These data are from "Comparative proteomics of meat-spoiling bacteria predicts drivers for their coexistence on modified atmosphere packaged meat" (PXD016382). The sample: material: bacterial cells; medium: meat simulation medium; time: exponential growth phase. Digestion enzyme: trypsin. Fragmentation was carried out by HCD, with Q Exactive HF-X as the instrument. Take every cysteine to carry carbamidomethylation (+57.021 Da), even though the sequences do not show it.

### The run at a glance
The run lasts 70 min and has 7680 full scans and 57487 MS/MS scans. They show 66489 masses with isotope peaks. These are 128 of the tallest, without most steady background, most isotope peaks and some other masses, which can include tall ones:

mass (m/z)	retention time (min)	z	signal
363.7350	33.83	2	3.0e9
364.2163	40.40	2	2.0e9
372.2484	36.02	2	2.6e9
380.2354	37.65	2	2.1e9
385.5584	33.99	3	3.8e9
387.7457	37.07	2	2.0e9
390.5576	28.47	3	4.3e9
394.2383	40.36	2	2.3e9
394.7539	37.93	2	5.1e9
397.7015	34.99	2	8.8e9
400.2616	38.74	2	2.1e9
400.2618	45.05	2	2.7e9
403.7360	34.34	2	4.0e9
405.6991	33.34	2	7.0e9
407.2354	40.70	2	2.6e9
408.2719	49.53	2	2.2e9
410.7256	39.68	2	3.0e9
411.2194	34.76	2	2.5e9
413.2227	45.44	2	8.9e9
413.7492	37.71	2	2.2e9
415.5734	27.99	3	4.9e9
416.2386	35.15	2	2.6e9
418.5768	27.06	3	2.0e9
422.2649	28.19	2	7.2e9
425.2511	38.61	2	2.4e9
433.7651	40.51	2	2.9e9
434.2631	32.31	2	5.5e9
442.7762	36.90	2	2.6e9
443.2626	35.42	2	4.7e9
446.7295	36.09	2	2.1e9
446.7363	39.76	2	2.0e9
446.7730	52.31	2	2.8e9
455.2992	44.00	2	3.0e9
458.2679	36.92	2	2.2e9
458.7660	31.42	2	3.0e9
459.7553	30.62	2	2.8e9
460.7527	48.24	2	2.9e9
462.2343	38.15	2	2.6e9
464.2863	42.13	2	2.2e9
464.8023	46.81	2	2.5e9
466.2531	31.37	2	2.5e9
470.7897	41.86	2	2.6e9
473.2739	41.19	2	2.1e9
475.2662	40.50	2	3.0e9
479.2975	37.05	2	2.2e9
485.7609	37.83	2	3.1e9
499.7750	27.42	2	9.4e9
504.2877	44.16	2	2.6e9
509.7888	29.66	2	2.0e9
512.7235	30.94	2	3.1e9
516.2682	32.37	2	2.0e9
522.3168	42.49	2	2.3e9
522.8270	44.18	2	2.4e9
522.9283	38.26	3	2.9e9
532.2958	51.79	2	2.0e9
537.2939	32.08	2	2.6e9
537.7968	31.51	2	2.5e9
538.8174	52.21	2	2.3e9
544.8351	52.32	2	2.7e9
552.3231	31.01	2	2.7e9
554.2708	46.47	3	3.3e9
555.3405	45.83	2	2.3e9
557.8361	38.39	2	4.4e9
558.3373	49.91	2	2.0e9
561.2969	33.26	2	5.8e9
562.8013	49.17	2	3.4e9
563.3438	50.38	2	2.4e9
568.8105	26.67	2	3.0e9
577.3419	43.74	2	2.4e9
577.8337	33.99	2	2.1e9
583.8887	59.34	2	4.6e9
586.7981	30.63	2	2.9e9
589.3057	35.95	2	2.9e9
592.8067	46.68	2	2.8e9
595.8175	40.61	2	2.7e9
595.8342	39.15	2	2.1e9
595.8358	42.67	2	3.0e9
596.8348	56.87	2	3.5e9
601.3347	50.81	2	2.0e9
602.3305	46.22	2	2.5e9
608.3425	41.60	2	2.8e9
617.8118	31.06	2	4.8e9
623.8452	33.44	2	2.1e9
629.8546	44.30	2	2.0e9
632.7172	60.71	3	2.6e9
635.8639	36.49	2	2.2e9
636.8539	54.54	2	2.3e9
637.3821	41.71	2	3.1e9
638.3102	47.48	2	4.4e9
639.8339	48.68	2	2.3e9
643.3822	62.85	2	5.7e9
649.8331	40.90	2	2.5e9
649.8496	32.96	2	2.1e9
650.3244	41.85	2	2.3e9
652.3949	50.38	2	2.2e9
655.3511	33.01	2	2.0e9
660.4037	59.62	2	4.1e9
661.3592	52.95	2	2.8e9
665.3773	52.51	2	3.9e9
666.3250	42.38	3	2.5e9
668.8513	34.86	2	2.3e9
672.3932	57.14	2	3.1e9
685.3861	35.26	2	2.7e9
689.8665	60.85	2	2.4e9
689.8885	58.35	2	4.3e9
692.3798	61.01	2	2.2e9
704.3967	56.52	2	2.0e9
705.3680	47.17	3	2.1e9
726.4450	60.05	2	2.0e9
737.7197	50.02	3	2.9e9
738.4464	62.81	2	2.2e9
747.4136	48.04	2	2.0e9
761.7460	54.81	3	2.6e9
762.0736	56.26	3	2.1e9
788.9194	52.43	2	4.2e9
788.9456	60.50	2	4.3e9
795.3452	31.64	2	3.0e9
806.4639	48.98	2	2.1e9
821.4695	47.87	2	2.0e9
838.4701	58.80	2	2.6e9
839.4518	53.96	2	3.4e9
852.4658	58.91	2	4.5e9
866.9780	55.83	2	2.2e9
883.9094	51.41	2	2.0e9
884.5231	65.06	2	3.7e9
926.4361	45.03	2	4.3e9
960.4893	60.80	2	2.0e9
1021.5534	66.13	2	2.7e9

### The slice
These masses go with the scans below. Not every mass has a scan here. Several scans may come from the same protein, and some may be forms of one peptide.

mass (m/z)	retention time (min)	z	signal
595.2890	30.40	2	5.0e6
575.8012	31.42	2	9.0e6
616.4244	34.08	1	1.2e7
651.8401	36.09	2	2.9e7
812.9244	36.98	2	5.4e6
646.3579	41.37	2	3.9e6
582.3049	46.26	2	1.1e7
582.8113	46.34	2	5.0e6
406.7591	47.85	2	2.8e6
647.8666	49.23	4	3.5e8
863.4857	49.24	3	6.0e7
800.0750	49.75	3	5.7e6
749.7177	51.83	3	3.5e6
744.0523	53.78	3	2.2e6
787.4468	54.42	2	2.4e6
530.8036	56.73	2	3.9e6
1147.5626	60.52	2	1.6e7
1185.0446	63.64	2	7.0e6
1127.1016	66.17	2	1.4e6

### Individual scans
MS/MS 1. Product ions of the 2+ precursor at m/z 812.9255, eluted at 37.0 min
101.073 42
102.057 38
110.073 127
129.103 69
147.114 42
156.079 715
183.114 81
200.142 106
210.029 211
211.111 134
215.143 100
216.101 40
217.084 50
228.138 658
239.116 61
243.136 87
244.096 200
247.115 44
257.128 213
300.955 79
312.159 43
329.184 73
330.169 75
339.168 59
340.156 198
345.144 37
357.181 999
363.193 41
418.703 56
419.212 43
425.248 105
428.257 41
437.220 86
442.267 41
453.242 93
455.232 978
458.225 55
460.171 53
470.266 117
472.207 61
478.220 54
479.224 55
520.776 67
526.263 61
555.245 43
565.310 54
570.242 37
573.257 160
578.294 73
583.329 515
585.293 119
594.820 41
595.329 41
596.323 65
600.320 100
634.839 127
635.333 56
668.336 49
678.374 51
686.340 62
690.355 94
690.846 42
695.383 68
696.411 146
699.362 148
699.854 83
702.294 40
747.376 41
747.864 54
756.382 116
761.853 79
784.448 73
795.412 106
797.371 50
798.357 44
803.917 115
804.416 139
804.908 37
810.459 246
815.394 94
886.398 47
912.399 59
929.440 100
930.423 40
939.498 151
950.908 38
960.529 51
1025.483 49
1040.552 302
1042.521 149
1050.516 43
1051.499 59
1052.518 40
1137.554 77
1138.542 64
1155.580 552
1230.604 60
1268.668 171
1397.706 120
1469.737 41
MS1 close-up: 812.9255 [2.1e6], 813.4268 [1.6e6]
Peptide call: LNELDTENIKPTTH
P(correct): 0.99
Source protein: Aspartyl/glutamyl-tRNA(Asn/Gln) amidotransferase subunit C (gatC, A0A1D2KBY5)
Ion assignments: 357.181 b3, 455.232 y4, 156.079 y1, 228.138 b2, 1155.580 y10, 583.329 y5, 1040.552 y9, 810.459 y7, 257.128 y2, 244.096 int NE, 340.156 b3-NH3, 1268.668 y11, 939.498 y8, 1042.521 b9, 699.362 y12^2+, 696.411 y6, 804.416 prec-NH3^2+, 211.111 b2-NH3, 634.839 y11^2+, 110.073 H immonium, 1397.706 y12, 585.293 b5, 470.266 b4, 756.382 y13^2+, 803.917 prec-H2O^2+, 200.142 a2, 215.143 int EL-CO, 929.440 b8, 815.394 b7, 690.355 y12-H2O^2+, 453.242 b4-NH3, 243.136 int EL, 437.220 y4-H2O, 330.169 int LDT, 329.184 a3, 578.294 y10^2+, 520.776 y9^2+, 1138.542 y10-NH3, 686.340 b6, 472.207 int NELD, 239.116 y2-H2O, 339.168 b3-H2O, 912.399 b8-NH3, 565.310 y5-H2O, 747.864 y13-NH3^2+, 460.171 int DTEN, 217.084 int DT, 797.371 b7-H2O, 668.336 b6-H2O, 1025.483 b9-NH3, 798.357 b7-NH3, 312.159 int LDT-H2O, 690.846 y12-NH3^2+, 747.376 y13-H2O^2+, 428.257 int KPTT, 216.101 int NE-CO, 102.057 E immonium, 345.144 int TEN

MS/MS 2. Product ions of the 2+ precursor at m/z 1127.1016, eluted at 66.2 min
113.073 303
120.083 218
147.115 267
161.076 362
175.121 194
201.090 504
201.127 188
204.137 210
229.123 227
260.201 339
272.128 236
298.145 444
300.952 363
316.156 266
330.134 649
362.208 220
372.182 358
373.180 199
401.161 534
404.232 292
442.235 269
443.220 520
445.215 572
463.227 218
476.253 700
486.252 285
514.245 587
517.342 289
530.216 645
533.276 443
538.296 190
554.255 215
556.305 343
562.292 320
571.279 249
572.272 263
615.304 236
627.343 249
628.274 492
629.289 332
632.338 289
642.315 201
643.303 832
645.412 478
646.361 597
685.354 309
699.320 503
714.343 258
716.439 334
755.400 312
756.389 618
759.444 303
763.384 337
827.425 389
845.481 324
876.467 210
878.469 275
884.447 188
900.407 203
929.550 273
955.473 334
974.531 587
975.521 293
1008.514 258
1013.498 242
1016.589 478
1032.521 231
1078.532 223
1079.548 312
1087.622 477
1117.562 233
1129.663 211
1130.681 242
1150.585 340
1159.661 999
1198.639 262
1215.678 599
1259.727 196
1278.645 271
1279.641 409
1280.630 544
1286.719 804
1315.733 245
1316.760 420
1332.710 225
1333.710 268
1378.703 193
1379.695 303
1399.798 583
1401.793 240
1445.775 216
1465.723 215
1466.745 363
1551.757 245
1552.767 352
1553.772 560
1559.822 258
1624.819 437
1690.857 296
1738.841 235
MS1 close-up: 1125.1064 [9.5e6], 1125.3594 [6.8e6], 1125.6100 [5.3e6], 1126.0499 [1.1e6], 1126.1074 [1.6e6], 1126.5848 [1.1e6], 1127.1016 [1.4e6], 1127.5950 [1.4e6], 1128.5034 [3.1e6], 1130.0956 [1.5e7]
Peptide call: unidentified

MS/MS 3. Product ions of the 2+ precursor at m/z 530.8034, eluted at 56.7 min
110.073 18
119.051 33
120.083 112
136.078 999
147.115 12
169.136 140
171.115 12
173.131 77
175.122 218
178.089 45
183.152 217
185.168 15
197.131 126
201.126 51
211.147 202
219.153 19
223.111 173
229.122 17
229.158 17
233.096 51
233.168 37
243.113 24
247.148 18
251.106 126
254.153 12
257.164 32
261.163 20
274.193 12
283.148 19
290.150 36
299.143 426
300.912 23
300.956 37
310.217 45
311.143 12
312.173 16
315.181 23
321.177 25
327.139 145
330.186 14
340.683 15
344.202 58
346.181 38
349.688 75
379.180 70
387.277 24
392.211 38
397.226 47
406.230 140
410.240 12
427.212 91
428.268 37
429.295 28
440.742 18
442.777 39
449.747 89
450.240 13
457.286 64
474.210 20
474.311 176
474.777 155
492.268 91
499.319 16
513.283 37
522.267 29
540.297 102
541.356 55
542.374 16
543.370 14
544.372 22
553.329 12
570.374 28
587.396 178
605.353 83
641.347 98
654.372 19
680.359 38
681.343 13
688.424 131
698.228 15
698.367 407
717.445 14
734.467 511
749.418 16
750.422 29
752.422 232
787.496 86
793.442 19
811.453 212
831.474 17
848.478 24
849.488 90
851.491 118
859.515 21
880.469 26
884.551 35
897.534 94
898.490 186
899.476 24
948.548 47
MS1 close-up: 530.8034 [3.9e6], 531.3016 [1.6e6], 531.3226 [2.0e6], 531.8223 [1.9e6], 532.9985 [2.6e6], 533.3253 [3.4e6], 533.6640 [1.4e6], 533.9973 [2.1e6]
Peptide call: YYFLSIVR
P(correct): 0.99
Source protein: Na+/H+ antiporter (nhaK, A0A1D2LCE9)
Ion assignments: 136.078 Y immonium, 734.467 y6, 299.143 a2, 175.122 y1, 587.396 y5, 474.311 y4, 327.139 b2, 120.083 F immonium, 897.534 y7, 457.286 y4-NH3, 257.164 y2-NH3, 570.374 y5-NH3, 387.277 y3, 474.210 b3, 717.445 y6-NH3, 274.193 y2
Probable second peptide in the scan: LPVFLLGM[Oxidation]R (2+), giving 211.147 b2, 310.217 b3, 379.180 y3, 492.268 y4, 605.353 y5, 752.422 y6, 851.491 y7, 948.548 y8

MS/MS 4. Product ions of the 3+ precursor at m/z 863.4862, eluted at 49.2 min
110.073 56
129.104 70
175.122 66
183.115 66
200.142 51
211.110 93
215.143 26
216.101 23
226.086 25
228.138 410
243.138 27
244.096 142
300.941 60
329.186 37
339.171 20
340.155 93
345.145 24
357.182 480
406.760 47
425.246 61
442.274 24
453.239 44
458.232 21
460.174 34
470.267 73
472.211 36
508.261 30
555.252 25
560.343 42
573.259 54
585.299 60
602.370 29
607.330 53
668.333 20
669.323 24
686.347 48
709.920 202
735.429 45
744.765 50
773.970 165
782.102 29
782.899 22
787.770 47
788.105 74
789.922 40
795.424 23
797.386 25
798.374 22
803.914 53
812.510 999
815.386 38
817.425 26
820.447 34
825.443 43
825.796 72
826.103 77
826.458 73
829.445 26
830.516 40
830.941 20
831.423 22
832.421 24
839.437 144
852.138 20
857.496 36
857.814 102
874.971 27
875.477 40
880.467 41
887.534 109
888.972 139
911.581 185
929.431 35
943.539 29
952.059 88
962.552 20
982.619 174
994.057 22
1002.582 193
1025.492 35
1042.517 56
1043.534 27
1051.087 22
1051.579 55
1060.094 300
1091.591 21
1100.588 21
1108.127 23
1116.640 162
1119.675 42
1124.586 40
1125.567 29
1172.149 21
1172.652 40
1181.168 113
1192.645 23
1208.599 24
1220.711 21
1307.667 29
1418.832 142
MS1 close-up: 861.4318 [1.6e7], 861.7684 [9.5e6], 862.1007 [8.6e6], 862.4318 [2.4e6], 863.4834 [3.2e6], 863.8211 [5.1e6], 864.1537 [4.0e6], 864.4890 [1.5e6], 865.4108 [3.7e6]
Against scan 1, the neutral mass is about 963.60 Da heavier. Recurring here: that scan's b2, b3, b4, b5, b6, b7, b8 and b9. Shifted by that mass, divided by the ion's charge: scan 1's y1 to 1119.675 (y10 here), y4 to 1418.832 (y13 here), y9^2+ to 1002.582 (y18^2+ here), y10^2+ to 1060.094 (y19^2+ here), y11^2+ to 1116.640 (y20^2+ here).
Peptide call: LNELDTENIKPTTHAVPLTNVLR
P(correct): 0.99
Source protein: Aspartyl/glutamyl-tRNA(Asn/Gln) amidotransferase subunit C (gatC, A0A1D2KBY5)
Ion assignments: 812.510 y7, 357.182 b3, 228.138 b2, 1060.094 y19^2+, 709.920 y13^2+, 1002.582 y18^2+, 911.581 y8, 982.619 y9, 773.970 y14^2+, 1116.640 y20^2+, 839.437 b15^2+, 1418.832 y13, 244.096 int NE, 888.972 b16^2+, 1181.168 y21^2+, 887.534 y16^2+, 857.814 prec-NH3^3+, 211.110 b2-NH3, 340.155 b3-NH3, 952.059 y17^2+, 788.105 y21^3+ iso1, 470.267 b4, 825.796 y22^3+, 175.122 y1, 585.299 b5, 1042.517 b9, 110.073 H immonium, 1051.579 y19-NH3^2+, 803.914 b14^2+, 607.330 int PTTHAV, 200.142 a2, 744.765 y20^3+, 686.347 b6, 406.760 y7^2+, 787.770 y21^3+, 453.239 b4-NH3, 560.343 y10^2+, 1119.675 y10, 880.467 b16-NH3^2+, 830.516 y15^2+, 1172.652 y21-NH3^2+, 815.386 b7, 329.186 a3, 472.211 int NELD, 1025.492 b9-NH3, 929.431 b8, 460.174 int DTEN, 508.261 int PTTHA, 602.370 y5, 943.539 y17-NH3^2+, 243.138 int EL, 215.143 int LT, 226.086 int NE-H2O, 797.386 b7-H2O, 345.145 int TEN, 442.274 a4, 669.323 b6-NH3, 216.101 int TN, 1108.127 y20-NH3^2+, 1051.087 y19-H2O^2+, 994.057 y18-NH3^2+, 458.232 int TENI, 1172.149 y21-H2O^2+, 339.171 b3-H2O, 668.333 b6-H2O

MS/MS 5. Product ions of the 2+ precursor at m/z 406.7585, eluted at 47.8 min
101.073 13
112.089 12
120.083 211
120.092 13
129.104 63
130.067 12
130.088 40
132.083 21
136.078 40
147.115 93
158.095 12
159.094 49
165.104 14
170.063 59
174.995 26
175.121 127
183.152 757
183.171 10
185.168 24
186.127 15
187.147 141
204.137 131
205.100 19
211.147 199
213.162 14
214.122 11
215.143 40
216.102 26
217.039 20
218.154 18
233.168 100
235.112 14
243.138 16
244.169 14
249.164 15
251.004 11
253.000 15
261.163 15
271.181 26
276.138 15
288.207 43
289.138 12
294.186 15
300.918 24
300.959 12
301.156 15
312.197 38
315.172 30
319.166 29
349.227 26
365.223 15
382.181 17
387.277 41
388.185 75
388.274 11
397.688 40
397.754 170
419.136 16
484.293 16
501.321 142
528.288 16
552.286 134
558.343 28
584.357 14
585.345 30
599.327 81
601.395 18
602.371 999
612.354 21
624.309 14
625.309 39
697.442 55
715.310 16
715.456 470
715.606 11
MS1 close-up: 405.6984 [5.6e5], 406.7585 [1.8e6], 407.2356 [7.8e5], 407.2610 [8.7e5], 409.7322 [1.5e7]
Peptide call: PLTNVLR
P(correct): 0.99
Source protein: Aspartyl/glutamyl-tRNA(Asn/Gln) amidotransferase subunit C (gatC, A0A1D2KBY5)
Ion assignments: 602.371 y5, 183.152 a2, 715.456 y6, 211.147 b2, 397.754 prec-H2O^2+, 501.321 y4, 187.147 int LT-CO, 175.121 y1, 697.442 y6-H2O, 288.207 y2, 387.277 y3, 215.143 int LT, 312.197 b3, 315.172 int TNV, 585.345 y5-NH3, 349.227 y6-H2O^2+, 216.102 int TN, 271.181 y2-NH3, 185.168 int VL-CO, 484.293 y4-NH3, 294.186 b3-H2O, 186.127 int NV-CO, 213.162 int VL, 584.357 y5-H2O, 112.089 R-NH3 immonium, 158.095 y1-NH3, 214.122 int NV

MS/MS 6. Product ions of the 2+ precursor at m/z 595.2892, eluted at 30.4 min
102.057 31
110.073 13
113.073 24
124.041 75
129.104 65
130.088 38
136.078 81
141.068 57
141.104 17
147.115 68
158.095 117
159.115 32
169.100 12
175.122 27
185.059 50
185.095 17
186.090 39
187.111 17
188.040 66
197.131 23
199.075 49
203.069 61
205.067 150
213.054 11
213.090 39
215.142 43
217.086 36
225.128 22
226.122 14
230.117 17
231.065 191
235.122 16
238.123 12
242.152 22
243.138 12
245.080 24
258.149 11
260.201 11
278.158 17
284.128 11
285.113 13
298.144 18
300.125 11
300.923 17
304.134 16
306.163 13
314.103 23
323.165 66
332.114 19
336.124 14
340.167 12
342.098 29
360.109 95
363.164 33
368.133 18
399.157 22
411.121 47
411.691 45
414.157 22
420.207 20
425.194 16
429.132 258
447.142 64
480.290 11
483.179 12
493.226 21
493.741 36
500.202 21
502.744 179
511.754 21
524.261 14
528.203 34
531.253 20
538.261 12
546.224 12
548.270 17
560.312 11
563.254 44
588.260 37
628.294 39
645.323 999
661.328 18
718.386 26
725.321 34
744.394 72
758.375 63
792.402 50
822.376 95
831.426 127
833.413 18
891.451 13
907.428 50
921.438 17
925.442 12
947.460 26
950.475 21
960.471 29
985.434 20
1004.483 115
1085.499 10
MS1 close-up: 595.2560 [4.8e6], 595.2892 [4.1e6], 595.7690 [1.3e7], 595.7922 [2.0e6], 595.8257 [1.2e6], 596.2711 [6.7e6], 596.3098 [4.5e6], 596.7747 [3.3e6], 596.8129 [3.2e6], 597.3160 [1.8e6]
Peptide call: NAPDSQD[Dehydrated]GYIK
P(correct): 0.50
Competing matches: NAPDS[Dehydrated]QDGYIK (confidence 0.30); another sequence or form (confidence 0.20)
Source protein: Aspartyl/glutamyl-tRNA(Asn/Gln) amidotransferase subunit C (gatC, A0A1D2KBY5)
Ion assignments, assuming the first: 502.744 y9^2+, 158.095 a2, 1004.483 y9, 136.078 Y immonium, 147.115 y1, 129.104 y1-H2O, 907.428 y8, 792.402 y7, 186.090 b2, 130.088 y1-NH3, 493.741 y9-H2O^2+, 538.261 y10^2+, 260.201 y2, 480.290 y4

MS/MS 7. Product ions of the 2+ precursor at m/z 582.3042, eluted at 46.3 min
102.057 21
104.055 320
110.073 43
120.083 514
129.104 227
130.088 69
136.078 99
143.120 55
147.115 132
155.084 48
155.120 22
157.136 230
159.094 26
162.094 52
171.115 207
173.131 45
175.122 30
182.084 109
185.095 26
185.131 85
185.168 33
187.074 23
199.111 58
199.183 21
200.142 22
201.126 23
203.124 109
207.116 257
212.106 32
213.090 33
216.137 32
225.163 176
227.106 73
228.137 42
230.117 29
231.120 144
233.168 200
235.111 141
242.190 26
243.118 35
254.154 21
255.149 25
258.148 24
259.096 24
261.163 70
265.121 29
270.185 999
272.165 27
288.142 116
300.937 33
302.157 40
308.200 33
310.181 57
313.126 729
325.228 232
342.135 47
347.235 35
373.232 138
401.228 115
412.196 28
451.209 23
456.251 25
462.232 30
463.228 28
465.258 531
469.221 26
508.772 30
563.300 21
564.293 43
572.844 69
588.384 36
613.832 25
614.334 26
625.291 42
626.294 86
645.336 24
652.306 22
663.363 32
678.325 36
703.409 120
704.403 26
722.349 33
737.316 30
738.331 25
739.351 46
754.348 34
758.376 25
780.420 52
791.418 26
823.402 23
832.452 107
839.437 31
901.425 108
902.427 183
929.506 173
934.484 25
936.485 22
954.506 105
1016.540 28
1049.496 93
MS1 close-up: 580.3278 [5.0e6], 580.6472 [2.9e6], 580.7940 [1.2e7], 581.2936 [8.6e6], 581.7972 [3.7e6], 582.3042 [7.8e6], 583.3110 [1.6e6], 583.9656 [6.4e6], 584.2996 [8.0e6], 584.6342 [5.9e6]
Peptide call: FSPEDLQSIK
P(correct): 0.90
Source protein: Na+/H+ antiporter (nhaK, A0A1D2LCE9)
Ion assignments: 465.258 y8^2+, 120.083 F immonium, 207.116 a2, 129.104 y1-H2O, 929.506 y8, 235.111 b2, 147.115 y1, 703.409 y6, 832.452 y7, 130.088 y1-NH3, 342.135 int PED, 588.384 y5, 347.235 y3, 508.772 y9^2+, 1016.540 y9, 242.190 y2-H2O, 456.251 y8-H2O^2+, 102.057 E immonium

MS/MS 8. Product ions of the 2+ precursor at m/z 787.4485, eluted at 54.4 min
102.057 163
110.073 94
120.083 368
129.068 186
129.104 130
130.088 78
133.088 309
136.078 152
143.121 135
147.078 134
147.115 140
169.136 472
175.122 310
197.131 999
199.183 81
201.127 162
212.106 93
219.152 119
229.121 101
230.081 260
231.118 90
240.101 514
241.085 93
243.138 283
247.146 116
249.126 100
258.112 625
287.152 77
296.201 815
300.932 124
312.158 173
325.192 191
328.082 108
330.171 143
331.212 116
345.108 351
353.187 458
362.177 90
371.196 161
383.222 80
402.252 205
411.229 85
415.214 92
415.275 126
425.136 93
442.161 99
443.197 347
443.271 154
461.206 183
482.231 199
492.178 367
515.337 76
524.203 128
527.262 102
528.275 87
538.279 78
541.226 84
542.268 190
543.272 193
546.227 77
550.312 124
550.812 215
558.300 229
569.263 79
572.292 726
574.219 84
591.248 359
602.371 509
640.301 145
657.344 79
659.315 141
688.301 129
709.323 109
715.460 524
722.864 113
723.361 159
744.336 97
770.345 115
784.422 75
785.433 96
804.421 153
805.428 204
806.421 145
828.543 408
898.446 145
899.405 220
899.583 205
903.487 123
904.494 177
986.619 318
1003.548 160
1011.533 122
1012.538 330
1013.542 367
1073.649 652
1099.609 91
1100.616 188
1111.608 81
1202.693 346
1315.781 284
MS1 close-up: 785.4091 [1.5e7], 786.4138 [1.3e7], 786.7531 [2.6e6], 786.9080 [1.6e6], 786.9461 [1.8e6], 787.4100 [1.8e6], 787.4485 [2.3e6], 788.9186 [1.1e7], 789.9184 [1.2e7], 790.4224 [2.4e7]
Peptide call: EQLESSAIISIAGVR via the M+1 peak
P(correct): 0.99
Source protein: Na+/H+ antiporter (nhaK, A0A1D2LCE9)
Ion assignments: 1073.649 y11, 258.112 b2, 715.460 y7, 240.101 b2-H2O, 602.371 y6, 353.187 b3-H2O, 828.543 y8, 1202.693 y12, 986.619 y10, 175.122 y1, 1315.781 y13, 402.252 y4, 899.583 y9, 482.231 b4-H2O, 312.158 int LES-H2O, 102.057 a1, 371.196 b3, 330.171 int LES, 331.212 y3, 241.085 b2-NH3, 569.263 b5-H2O, 515.337 y5

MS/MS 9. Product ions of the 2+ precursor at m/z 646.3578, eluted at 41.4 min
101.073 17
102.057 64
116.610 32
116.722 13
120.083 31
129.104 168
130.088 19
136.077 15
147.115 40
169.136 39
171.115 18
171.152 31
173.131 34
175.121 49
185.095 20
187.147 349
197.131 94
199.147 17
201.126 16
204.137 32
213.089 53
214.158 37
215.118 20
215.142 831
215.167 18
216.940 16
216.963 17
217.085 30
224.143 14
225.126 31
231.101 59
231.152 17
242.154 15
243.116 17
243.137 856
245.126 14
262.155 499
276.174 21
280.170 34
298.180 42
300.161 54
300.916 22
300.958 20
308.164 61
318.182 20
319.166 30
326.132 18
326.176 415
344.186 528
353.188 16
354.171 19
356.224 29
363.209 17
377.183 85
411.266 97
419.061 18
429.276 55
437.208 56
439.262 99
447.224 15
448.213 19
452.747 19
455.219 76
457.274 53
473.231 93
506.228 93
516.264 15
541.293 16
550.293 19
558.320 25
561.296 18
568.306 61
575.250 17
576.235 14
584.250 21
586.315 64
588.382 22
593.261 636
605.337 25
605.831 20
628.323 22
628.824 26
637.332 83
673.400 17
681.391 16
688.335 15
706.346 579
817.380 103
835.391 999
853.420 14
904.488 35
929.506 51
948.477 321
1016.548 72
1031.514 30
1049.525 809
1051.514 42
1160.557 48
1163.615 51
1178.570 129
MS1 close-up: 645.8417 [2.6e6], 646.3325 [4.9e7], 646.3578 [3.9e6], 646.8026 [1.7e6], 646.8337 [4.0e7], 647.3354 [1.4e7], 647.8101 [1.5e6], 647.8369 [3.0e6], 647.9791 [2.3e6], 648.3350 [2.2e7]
Relative to scan 7, the neutral mass is about 128.11 Da heavier. Shared peaks include that scan's y1, y5, y8 and y9. Moved by the same mass: that scan's b2 to 363.209 (b3 here).
Peptide call: KFSPEDLQSIK
P(correct): 0.70
Competing matches: another sequence or form (confidence 0.30)
Source protein: Na+/H+ antiporter (nhaK, A0A1D2LCE9), if the peptide is right
Ion assignments: 129.104 y1-H2O, 1016.548 y9, 102.057 E immonium, 457.274 y4-H2O, 1163.615 y10, 929.506 y8, 147.115 y1, 120.083 F immonium, 588.382 y5, 276.174 b2, 130.088 y1-NH3, 363.209 b3, 101.073 Q immonium
Probable second peptide in the scan: IETIEISEDSR (2+), giving 175.121 y1, 243.137 b2, 262.155 y2, 344.186 b3, 377.183 y3, 506.228 y4, 586.315 b5, 593.261 y5, 706.346 y6, 835.391 y7, 948.477 y8, 1049.525 y9, 1178.570 y10

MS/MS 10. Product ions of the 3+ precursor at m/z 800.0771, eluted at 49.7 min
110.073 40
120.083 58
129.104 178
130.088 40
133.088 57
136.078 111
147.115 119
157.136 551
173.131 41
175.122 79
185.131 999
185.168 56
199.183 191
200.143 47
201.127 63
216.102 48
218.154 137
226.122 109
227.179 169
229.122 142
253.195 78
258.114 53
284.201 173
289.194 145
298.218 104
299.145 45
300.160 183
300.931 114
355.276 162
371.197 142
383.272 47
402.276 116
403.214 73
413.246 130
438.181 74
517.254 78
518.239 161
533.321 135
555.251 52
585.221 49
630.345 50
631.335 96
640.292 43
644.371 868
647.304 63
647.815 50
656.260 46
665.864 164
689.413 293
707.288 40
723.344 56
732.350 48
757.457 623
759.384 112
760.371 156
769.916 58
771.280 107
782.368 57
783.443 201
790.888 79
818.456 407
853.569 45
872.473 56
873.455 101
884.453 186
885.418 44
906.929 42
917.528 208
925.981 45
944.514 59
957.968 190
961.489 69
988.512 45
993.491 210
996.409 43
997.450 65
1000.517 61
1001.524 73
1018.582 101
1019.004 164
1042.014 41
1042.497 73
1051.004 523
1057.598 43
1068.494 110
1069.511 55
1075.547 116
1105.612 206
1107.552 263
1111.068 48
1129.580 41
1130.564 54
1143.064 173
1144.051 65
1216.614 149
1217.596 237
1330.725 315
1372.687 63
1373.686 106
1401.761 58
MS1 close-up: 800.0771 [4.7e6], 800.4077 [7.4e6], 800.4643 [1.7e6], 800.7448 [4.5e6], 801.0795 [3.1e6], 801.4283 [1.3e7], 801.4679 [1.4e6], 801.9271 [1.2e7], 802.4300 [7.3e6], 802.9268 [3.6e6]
Peptide call: IAIDAM[Oxidation]GGDHAPQSTVEGVMLAAK
P(correct): 0.99
Source protein: Phosphate acyltransferase (plsX, A0A1D2LY31)
Ion assignments: 185.131 b2, 157.136 a2, 1051.004 y21^2+, 818.456 y8, 1330.725 y13, 689.413 y7, 1107.552 y22^2+, 993.491 y20^2+, 917.528 y9, 1105.612 y11, 957.968 y19^2+, 884.453 y18^2+, 300.160 int AID, 129.104 y1-H2O, 1143.064 y23^2+, 1019.004 y21-CH4SO^2+, 665.864 y13^2+, 289.194 y3, 371.197 int AIDA, 229.122 int ID, 218.154 y2, 533.321 y5, 413.246 b4, 147.115 y1, 1075.547 y22-CH4SO^2+, 402.276 y4, 1068.494 b11, 226.122 int PQ, 298.218 b3, 1018.582 y10, 790.888 b16^2+, 1042.497 y21-NH3^2+, 961.489 y20-CH4SO^2+, 997.450 b10, 201.127 y2-NH3, 647.304 b13^2+, 769.916 y15^2+, 1401.761 y14, 782.368 b16-NH3^2+, 732.350 b15-H2O^2+, 1111.068 y23-CH4SO^2+, 216.102 int QS, 200.143 y2-H2O, 110.073 H immonium, 130.088 y1-NH3

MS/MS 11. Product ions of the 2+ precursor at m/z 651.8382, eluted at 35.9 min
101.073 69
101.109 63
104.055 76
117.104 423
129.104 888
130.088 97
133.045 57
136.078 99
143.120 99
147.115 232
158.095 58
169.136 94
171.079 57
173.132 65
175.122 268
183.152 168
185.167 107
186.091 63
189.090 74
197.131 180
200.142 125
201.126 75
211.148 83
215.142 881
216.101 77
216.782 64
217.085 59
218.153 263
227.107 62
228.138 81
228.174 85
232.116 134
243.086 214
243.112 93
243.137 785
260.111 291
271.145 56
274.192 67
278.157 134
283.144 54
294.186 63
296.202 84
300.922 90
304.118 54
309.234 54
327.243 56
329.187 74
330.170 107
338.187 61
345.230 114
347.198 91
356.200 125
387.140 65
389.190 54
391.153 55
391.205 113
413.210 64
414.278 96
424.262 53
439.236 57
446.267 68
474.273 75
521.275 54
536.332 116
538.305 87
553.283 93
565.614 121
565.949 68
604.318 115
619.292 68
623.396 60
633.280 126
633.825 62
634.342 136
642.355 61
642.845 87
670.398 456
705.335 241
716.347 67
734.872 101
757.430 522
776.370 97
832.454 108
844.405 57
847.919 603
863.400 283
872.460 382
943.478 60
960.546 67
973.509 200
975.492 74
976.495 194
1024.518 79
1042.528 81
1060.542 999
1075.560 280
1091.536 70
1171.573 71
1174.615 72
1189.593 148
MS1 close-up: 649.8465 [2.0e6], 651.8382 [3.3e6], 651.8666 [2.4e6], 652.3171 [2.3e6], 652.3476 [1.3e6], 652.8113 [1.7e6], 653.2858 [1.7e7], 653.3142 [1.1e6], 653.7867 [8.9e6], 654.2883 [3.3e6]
Peptide call: IESTDSPVEAVR
P(correct): 0.99
Source protein: Phosphate acyltransferase (plsX, A0A1D2LY31)
Ion assignments: 1060.542 y10, 215.142 a2, 243.137 b2, 757.430 y7, 670.398 y6, 872.460 y8, 175.122 y1, 973.509 y9, 1189.593 y11, 633.280 b6, 345.230 y3, 330.170 b3, 1042.528 y10-H2O, 474.273 y4, 1171.573 y11-H2O, 274.192 y2, 413.210 b4-H2O, 158.095 y1-NH3, 391.153 int STDS, 304.118 int STD

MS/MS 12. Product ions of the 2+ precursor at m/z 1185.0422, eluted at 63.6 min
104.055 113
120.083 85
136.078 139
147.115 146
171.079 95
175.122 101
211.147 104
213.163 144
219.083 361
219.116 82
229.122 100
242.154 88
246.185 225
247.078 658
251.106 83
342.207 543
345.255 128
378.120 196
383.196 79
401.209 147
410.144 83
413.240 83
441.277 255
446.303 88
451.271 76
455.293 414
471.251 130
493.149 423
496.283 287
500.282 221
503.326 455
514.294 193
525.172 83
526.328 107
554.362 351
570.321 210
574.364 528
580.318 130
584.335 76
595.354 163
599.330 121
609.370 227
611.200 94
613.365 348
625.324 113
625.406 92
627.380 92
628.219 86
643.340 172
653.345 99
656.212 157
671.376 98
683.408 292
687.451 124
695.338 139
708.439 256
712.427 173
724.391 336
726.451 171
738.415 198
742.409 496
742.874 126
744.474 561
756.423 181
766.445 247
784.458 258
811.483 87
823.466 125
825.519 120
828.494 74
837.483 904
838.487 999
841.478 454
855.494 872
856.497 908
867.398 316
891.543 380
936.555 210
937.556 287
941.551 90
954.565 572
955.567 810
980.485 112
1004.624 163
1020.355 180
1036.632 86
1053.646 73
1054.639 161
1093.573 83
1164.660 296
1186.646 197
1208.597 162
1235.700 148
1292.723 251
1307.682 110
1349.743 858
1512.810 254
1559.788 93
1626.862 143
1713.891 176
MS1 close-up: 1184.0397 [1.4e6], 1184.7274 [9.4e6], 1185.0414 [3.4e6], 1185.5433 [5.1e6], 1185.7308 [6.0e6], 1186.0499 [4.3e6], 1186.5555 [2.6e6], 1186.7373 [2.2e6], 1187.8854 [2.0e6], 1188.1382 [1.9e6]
Peptide call: DMMDYSNYGGACLFGLAGTVVK
P(correct): 0.90
Source protein: Phosphate acyltransferase (plsX, A0A1D2LY31)
Ion assignments: 1349.743 y14, 247.078 b2, 744.474 y8, 574.364 y6, 503.326 y5, 493.149 b4, 891.543 y9, 219.083 a2, 1164.660 y11, 1512.810 y15, 1292.723 y13, 246.185 y2, 378.120 b3, 1020.355 b8, 1713.891 y17, 1004.624 y10, 656.212 b5, 1235.700 y12, 147.115 y1, 1626.862 y16, 136.078 Y immonium, 345.255 y3, 687.451 y7, 104.055 M immonium, 446.303 y4, 242.154 int GLA, 628.219 a5, 120.083 F immonium, 410.144 int MDY

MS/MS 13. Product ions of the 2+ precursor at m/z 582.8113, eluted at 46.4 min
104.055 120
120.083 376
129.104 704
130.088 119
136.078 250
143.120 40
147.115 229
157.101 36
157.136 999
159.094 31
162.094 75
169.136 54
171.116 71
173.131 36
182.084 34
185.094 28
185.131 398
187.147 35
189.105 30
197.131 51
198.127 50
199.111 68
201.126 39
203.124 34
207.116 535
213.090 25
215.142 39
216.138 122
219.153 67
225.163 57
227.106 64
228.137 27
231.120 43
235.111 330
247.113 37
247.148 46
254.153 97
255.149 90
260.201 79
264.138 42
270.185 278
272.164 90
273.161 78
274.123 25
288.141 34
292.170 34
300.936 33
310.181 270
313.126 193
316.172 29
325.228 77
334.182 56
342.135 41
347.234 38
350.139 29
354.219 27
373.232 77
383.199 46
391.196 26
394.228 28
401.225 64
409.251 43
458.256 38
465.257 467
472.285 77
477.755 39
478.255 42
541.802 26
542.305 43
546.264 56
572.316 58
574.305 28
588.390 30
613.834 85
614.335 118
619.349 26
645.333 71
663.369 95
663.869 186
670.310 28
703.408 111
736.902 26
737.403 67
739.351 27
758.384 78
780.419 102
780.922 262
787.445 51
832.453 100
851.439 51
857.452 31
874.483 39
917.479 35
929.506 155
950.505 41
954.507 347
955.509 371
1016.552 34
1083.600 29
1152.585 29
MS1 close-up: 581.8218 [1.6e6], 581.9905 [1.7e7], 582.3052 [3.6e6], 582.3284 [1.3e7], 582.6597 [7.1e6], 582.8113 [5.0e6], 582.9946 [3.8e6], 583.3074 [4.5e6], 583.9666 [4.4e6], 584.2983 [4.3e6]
Peptide call: FSPEDLQSIK via the M+1 peak
P(correct): 0.99
Source protein: Na+/H+ antiporter (nhaK, A0A1D2LCE9)
Ion assignments: 129.104 y1-H2O, 207.116 a2, 465.257 y8^2+, 120.083 F immonium, 235.111 b2, 147.115 y1, 929.506 y8, 130.088 y1-NH3, 703.408 y6, 832.453 y7, 260.201 y2, 342.135 int PED, 347.234 y3, 670.310 int PEDLQS

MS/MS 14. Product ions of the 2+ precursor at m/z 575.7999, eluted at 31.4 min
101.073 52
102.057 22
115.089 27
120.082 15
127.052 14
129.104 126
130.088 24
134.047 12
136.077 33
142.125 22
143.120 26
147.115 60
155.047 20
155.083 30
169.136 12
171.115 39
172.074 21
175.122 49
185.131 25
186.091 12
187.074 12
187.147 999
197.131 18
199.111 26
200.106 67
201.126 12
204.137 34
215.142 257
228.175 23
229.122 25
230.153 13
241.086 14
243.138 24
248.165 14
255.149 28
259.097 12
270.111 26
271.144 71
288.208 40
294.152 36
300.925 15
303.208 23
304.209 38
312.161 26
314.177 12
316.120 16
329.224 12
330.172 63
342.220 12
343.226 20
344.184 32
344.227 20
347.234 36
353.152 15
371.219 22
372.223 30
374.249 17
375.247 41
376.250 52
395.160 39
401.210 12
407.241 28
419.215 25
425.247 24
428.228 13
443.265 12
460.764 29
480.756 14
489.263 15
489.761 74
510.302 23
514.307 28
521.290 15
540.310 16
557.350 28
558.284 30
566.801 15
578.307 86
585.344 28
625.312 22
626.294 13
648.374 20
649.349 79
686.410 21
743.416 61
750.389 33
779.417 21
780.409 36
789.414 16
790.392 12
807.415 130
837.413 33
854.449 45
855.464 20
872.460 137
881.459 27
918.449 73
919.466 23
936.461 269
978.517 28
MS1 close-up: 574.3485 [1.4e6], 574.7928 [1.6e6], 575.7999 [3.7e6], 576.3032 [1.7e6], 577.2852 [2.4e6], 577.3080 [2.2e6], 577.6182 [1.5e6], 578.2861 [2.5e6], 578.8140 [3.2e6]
Peptide call: TIEGTAGNLM[Oxidation]K
P(correct): 0.99
Source protein: Phosphate acyltransferase (plsX, A0A1D2LY31)
Ion assignments: 187.147 a2, 936.461 y9, 215.142 b2, 872.460 y9-CH4SO, 807.415 y8, 129.104 y1-H2O, 578.307 y5, 649.349 y6, 918.449 y9-H2O, 743.416 y8-CH4SO, 147.115 y1, 294.152 y2, 750.389 y7, 344.184 b3, 514.307 y5-CH4SO, 585.344 y6-CH4SO, 407.241 y3, 243.138 int IE, 130.088 y1-NH3, 102.057 E immonium, 172.074 int GN, 197.131 b2-H2O, 566.801 prec-H2O^2+, 230.153 y2-CH4SO, 790.392 y8-NH3, 187.074 int EG, 401.210 b4

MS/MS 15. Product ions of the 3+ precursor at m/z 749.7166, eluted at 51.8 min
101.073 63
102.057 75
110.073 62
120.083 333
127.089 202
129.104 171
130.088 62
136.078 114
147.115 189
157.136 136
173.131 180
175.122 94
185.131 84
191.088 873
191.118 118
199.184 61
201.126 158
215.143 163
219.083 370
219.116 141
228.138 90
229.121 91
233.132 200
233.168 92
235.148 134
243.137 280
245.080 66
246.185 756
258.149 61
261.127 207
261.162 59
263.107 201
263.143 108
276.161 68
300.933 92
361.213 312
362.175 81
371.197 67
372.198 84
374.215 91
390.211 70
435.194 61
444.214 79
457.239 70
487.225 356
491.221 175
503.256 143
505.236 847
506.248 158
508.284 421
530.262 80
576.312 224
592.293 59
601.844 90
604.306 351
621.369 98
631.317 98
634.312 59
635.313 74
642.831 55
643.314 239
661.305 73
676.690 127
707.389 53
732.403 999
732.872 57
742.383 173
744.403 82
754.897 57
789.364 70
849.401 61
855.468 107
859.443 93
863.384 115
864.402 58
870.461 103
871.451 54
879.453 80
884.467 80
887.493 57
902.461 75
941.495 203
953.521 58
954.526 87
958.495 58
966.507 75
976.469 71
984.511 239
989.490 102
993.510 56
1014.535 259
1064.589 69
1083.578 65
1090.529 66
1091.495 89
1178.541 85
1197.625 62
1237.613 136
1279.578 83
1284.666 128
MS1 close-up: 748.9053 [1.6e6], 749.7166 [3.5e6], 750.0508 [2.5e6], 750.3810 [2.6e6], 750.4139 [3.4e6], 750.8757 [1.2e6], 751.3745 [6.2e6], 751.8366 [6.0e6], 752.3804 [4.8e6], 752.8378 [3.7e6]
Peptide call: M[Oxidation]APYLEQLSNVEIVHTEEK via the M+1 peak
P(correct): 0.99
Source protein: Phosphate acyltransferase (plsX, A0A1D2LY31)
Ion assignments: 191.088 a2, 219.083 b2, 1014.535 y17^2+, 984.511 y8, 643.314 y5, 147.115 y1, 742.383 y6, 129.104 y1-H2O, 506.248 y4, 503.256 int PYLE, 1284.666 y11, 676.690 y17^3+, 136.078 Y immonium, 855.468 y7, 631.317 int PYLEQ, 374.215 int PYL, 744.403 int PYLEQL, 884.467 y15^2+, 966.507 y8-H2O, 102.057 E immonium, 276.161 y2, 371.197 int LEQ, 1083.578 y9, 101.073 Q immonium, 130.088 y1-NH3, 110.073 H immonium, 1197.625 y10, 849.401 b7, 258.149 y2-H2O, 592.293 b5, 634.312 y11-NH3^2+, 754.897 y13-NH3^2+, 642.831 y11^2+

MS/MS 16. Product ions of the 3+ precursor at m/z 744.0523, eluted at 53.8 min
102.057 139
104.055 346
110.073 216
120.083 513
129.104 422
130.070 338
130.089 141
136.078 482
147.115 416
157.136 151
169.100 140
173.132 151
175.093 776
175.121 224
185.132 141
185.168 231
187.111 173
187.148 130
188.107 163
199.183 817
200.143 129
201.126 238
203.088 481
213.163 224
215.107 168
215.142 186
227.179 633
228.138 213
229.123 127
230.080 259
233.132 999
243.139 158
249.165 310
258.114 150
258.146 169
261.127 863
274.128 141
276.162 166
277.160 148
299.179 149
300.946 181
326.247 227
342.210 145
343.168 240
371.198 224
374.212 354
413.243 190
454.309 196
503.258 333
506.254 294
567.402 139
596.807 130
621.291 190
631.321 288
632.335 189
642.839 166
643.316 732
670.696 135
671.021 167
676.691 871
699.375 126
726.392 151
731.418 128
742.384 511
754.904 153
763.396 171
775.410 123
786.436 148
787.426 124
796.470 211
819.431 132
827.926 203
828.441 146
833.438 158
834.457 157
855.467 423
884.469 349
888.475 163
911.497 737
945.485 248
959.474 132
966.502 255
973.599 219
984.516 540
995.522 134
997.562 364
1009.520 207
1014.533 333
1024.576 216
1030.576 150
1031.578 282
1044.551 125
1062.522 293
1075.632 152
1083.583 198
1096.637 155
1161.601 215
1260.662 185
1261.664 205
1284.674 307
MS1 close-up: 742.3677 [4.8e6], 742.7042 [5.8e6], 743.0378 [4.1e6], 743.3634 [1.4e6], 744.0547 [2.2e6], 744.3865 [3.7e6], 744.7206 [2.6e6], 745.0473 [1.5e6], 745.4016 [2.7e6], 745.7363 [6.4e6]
Peptide call: MAPYLEQLSNVEIVHTEEK
P(correct): 0.99
Source protein: Phosphate acyltransferase (plsX, A0A1D2LY31)
Ion assignments: 676.691 y17^3+, 175.093 a2, 643.316 y5, 984.516 y8, 742.384 y6, 136.078 Y immonium, 203.088 b2, 855.467 y7, 129.104 y1-H2O, 147.115 y1, 374.212 int PYL, 884.469 y15^2+, 104.055 M immonium, 130.070 y2-NH3^2+, 503.258 int PYLE, 1014.533 y17^2+, 1284.674 y11, 506.254 y4, 631.321 int PYLEQ, 966.502 y8-H2O, 343.168 int NVE, 371.198 int LEQ, 110.073 H immonium, 827.926 y14^2+, 1083.583 y9, 763.396 y13^2+, 258.146 y2-H2O, 642.839 y11^2+, 276.162 y2, 754.904 y13-NH3^2+, 342.210 int VEI, 130.089 y1-NH3, 102.057 E immonium, 699.375 y12^2+

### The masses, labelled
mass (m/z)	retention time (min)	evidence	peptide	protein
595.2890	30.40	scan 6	NAPDSQD[Dehydrated]GYIK (site uncertain)	gatC
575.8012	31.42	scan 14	TIEGTAGNLM[Oxidation]K	plsX
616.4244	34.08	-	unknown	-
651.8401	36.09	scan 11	IESTDSPVEAVR	plsX
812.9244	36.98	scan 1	LNELDTENIKPTTH	gatC
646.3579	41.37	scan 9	KFSPEDLQSIK (uncertain)	nhaK, if the peptide is right
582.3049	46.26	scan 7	FSPEDLQSIK	nhaK
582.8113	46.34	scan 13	FSPEDLQSIK via the M+1 peak	nhaK
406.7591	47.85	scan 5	PLTNVLR	gatC
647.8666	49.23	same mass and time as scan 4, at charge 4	LNELDTENIKPTTHAVPLTNVLR	gatC
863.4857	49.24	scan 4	LNELDTENIKPTTHAVPLTNVLR	gatC
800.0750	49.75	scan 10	IAIDAM[Oxidation]GGDHAPQSTVEGVMLAAK	plsX
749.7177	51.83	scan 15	M[Oxidation]APYLEQLSNVEIVHTEEK via the M+1 peak	plsX
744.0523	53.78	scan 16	MAPYLEQLSNVEIVHTEEK	plsX
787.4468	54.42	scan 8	EQLESSAIISIAGVR via the M+1 peak	nhaK
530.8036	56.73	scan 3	YYFLSIVR	nhaK
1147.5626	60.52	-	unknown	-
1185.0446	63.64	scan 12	DMMDYSNYGGACLFGLAGTVVK	plsX
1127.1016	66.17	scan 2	unknown	-

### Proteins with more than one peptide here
- Scans 1, 4, 5 and 6: 4 peptides of Aspartyl/glutamyl-tRNA(Asn/Gln) amidotransferase subunit C (gatC, A0A1D2KBY5). These scans cover residues 42-64 and 80-90 of its 96 residues.
- Scans 3, 7, 8 and 13: 3 peptides of Na+/H+ antiporter (nhaK, A0A1D2LCE9). These scans cover residues 354-368, 545-552 and 572-581 of its 689 residues. Scan 9 may belong here too.
- Scans 10, 11, 12, 14, 15 and 16: 5 peptides of Phosphate acyltransferase (plsX, A0A1D2LY31). These scans cover residues 3-26, 42-72, 233-243 and 271-292 of its 336 residues.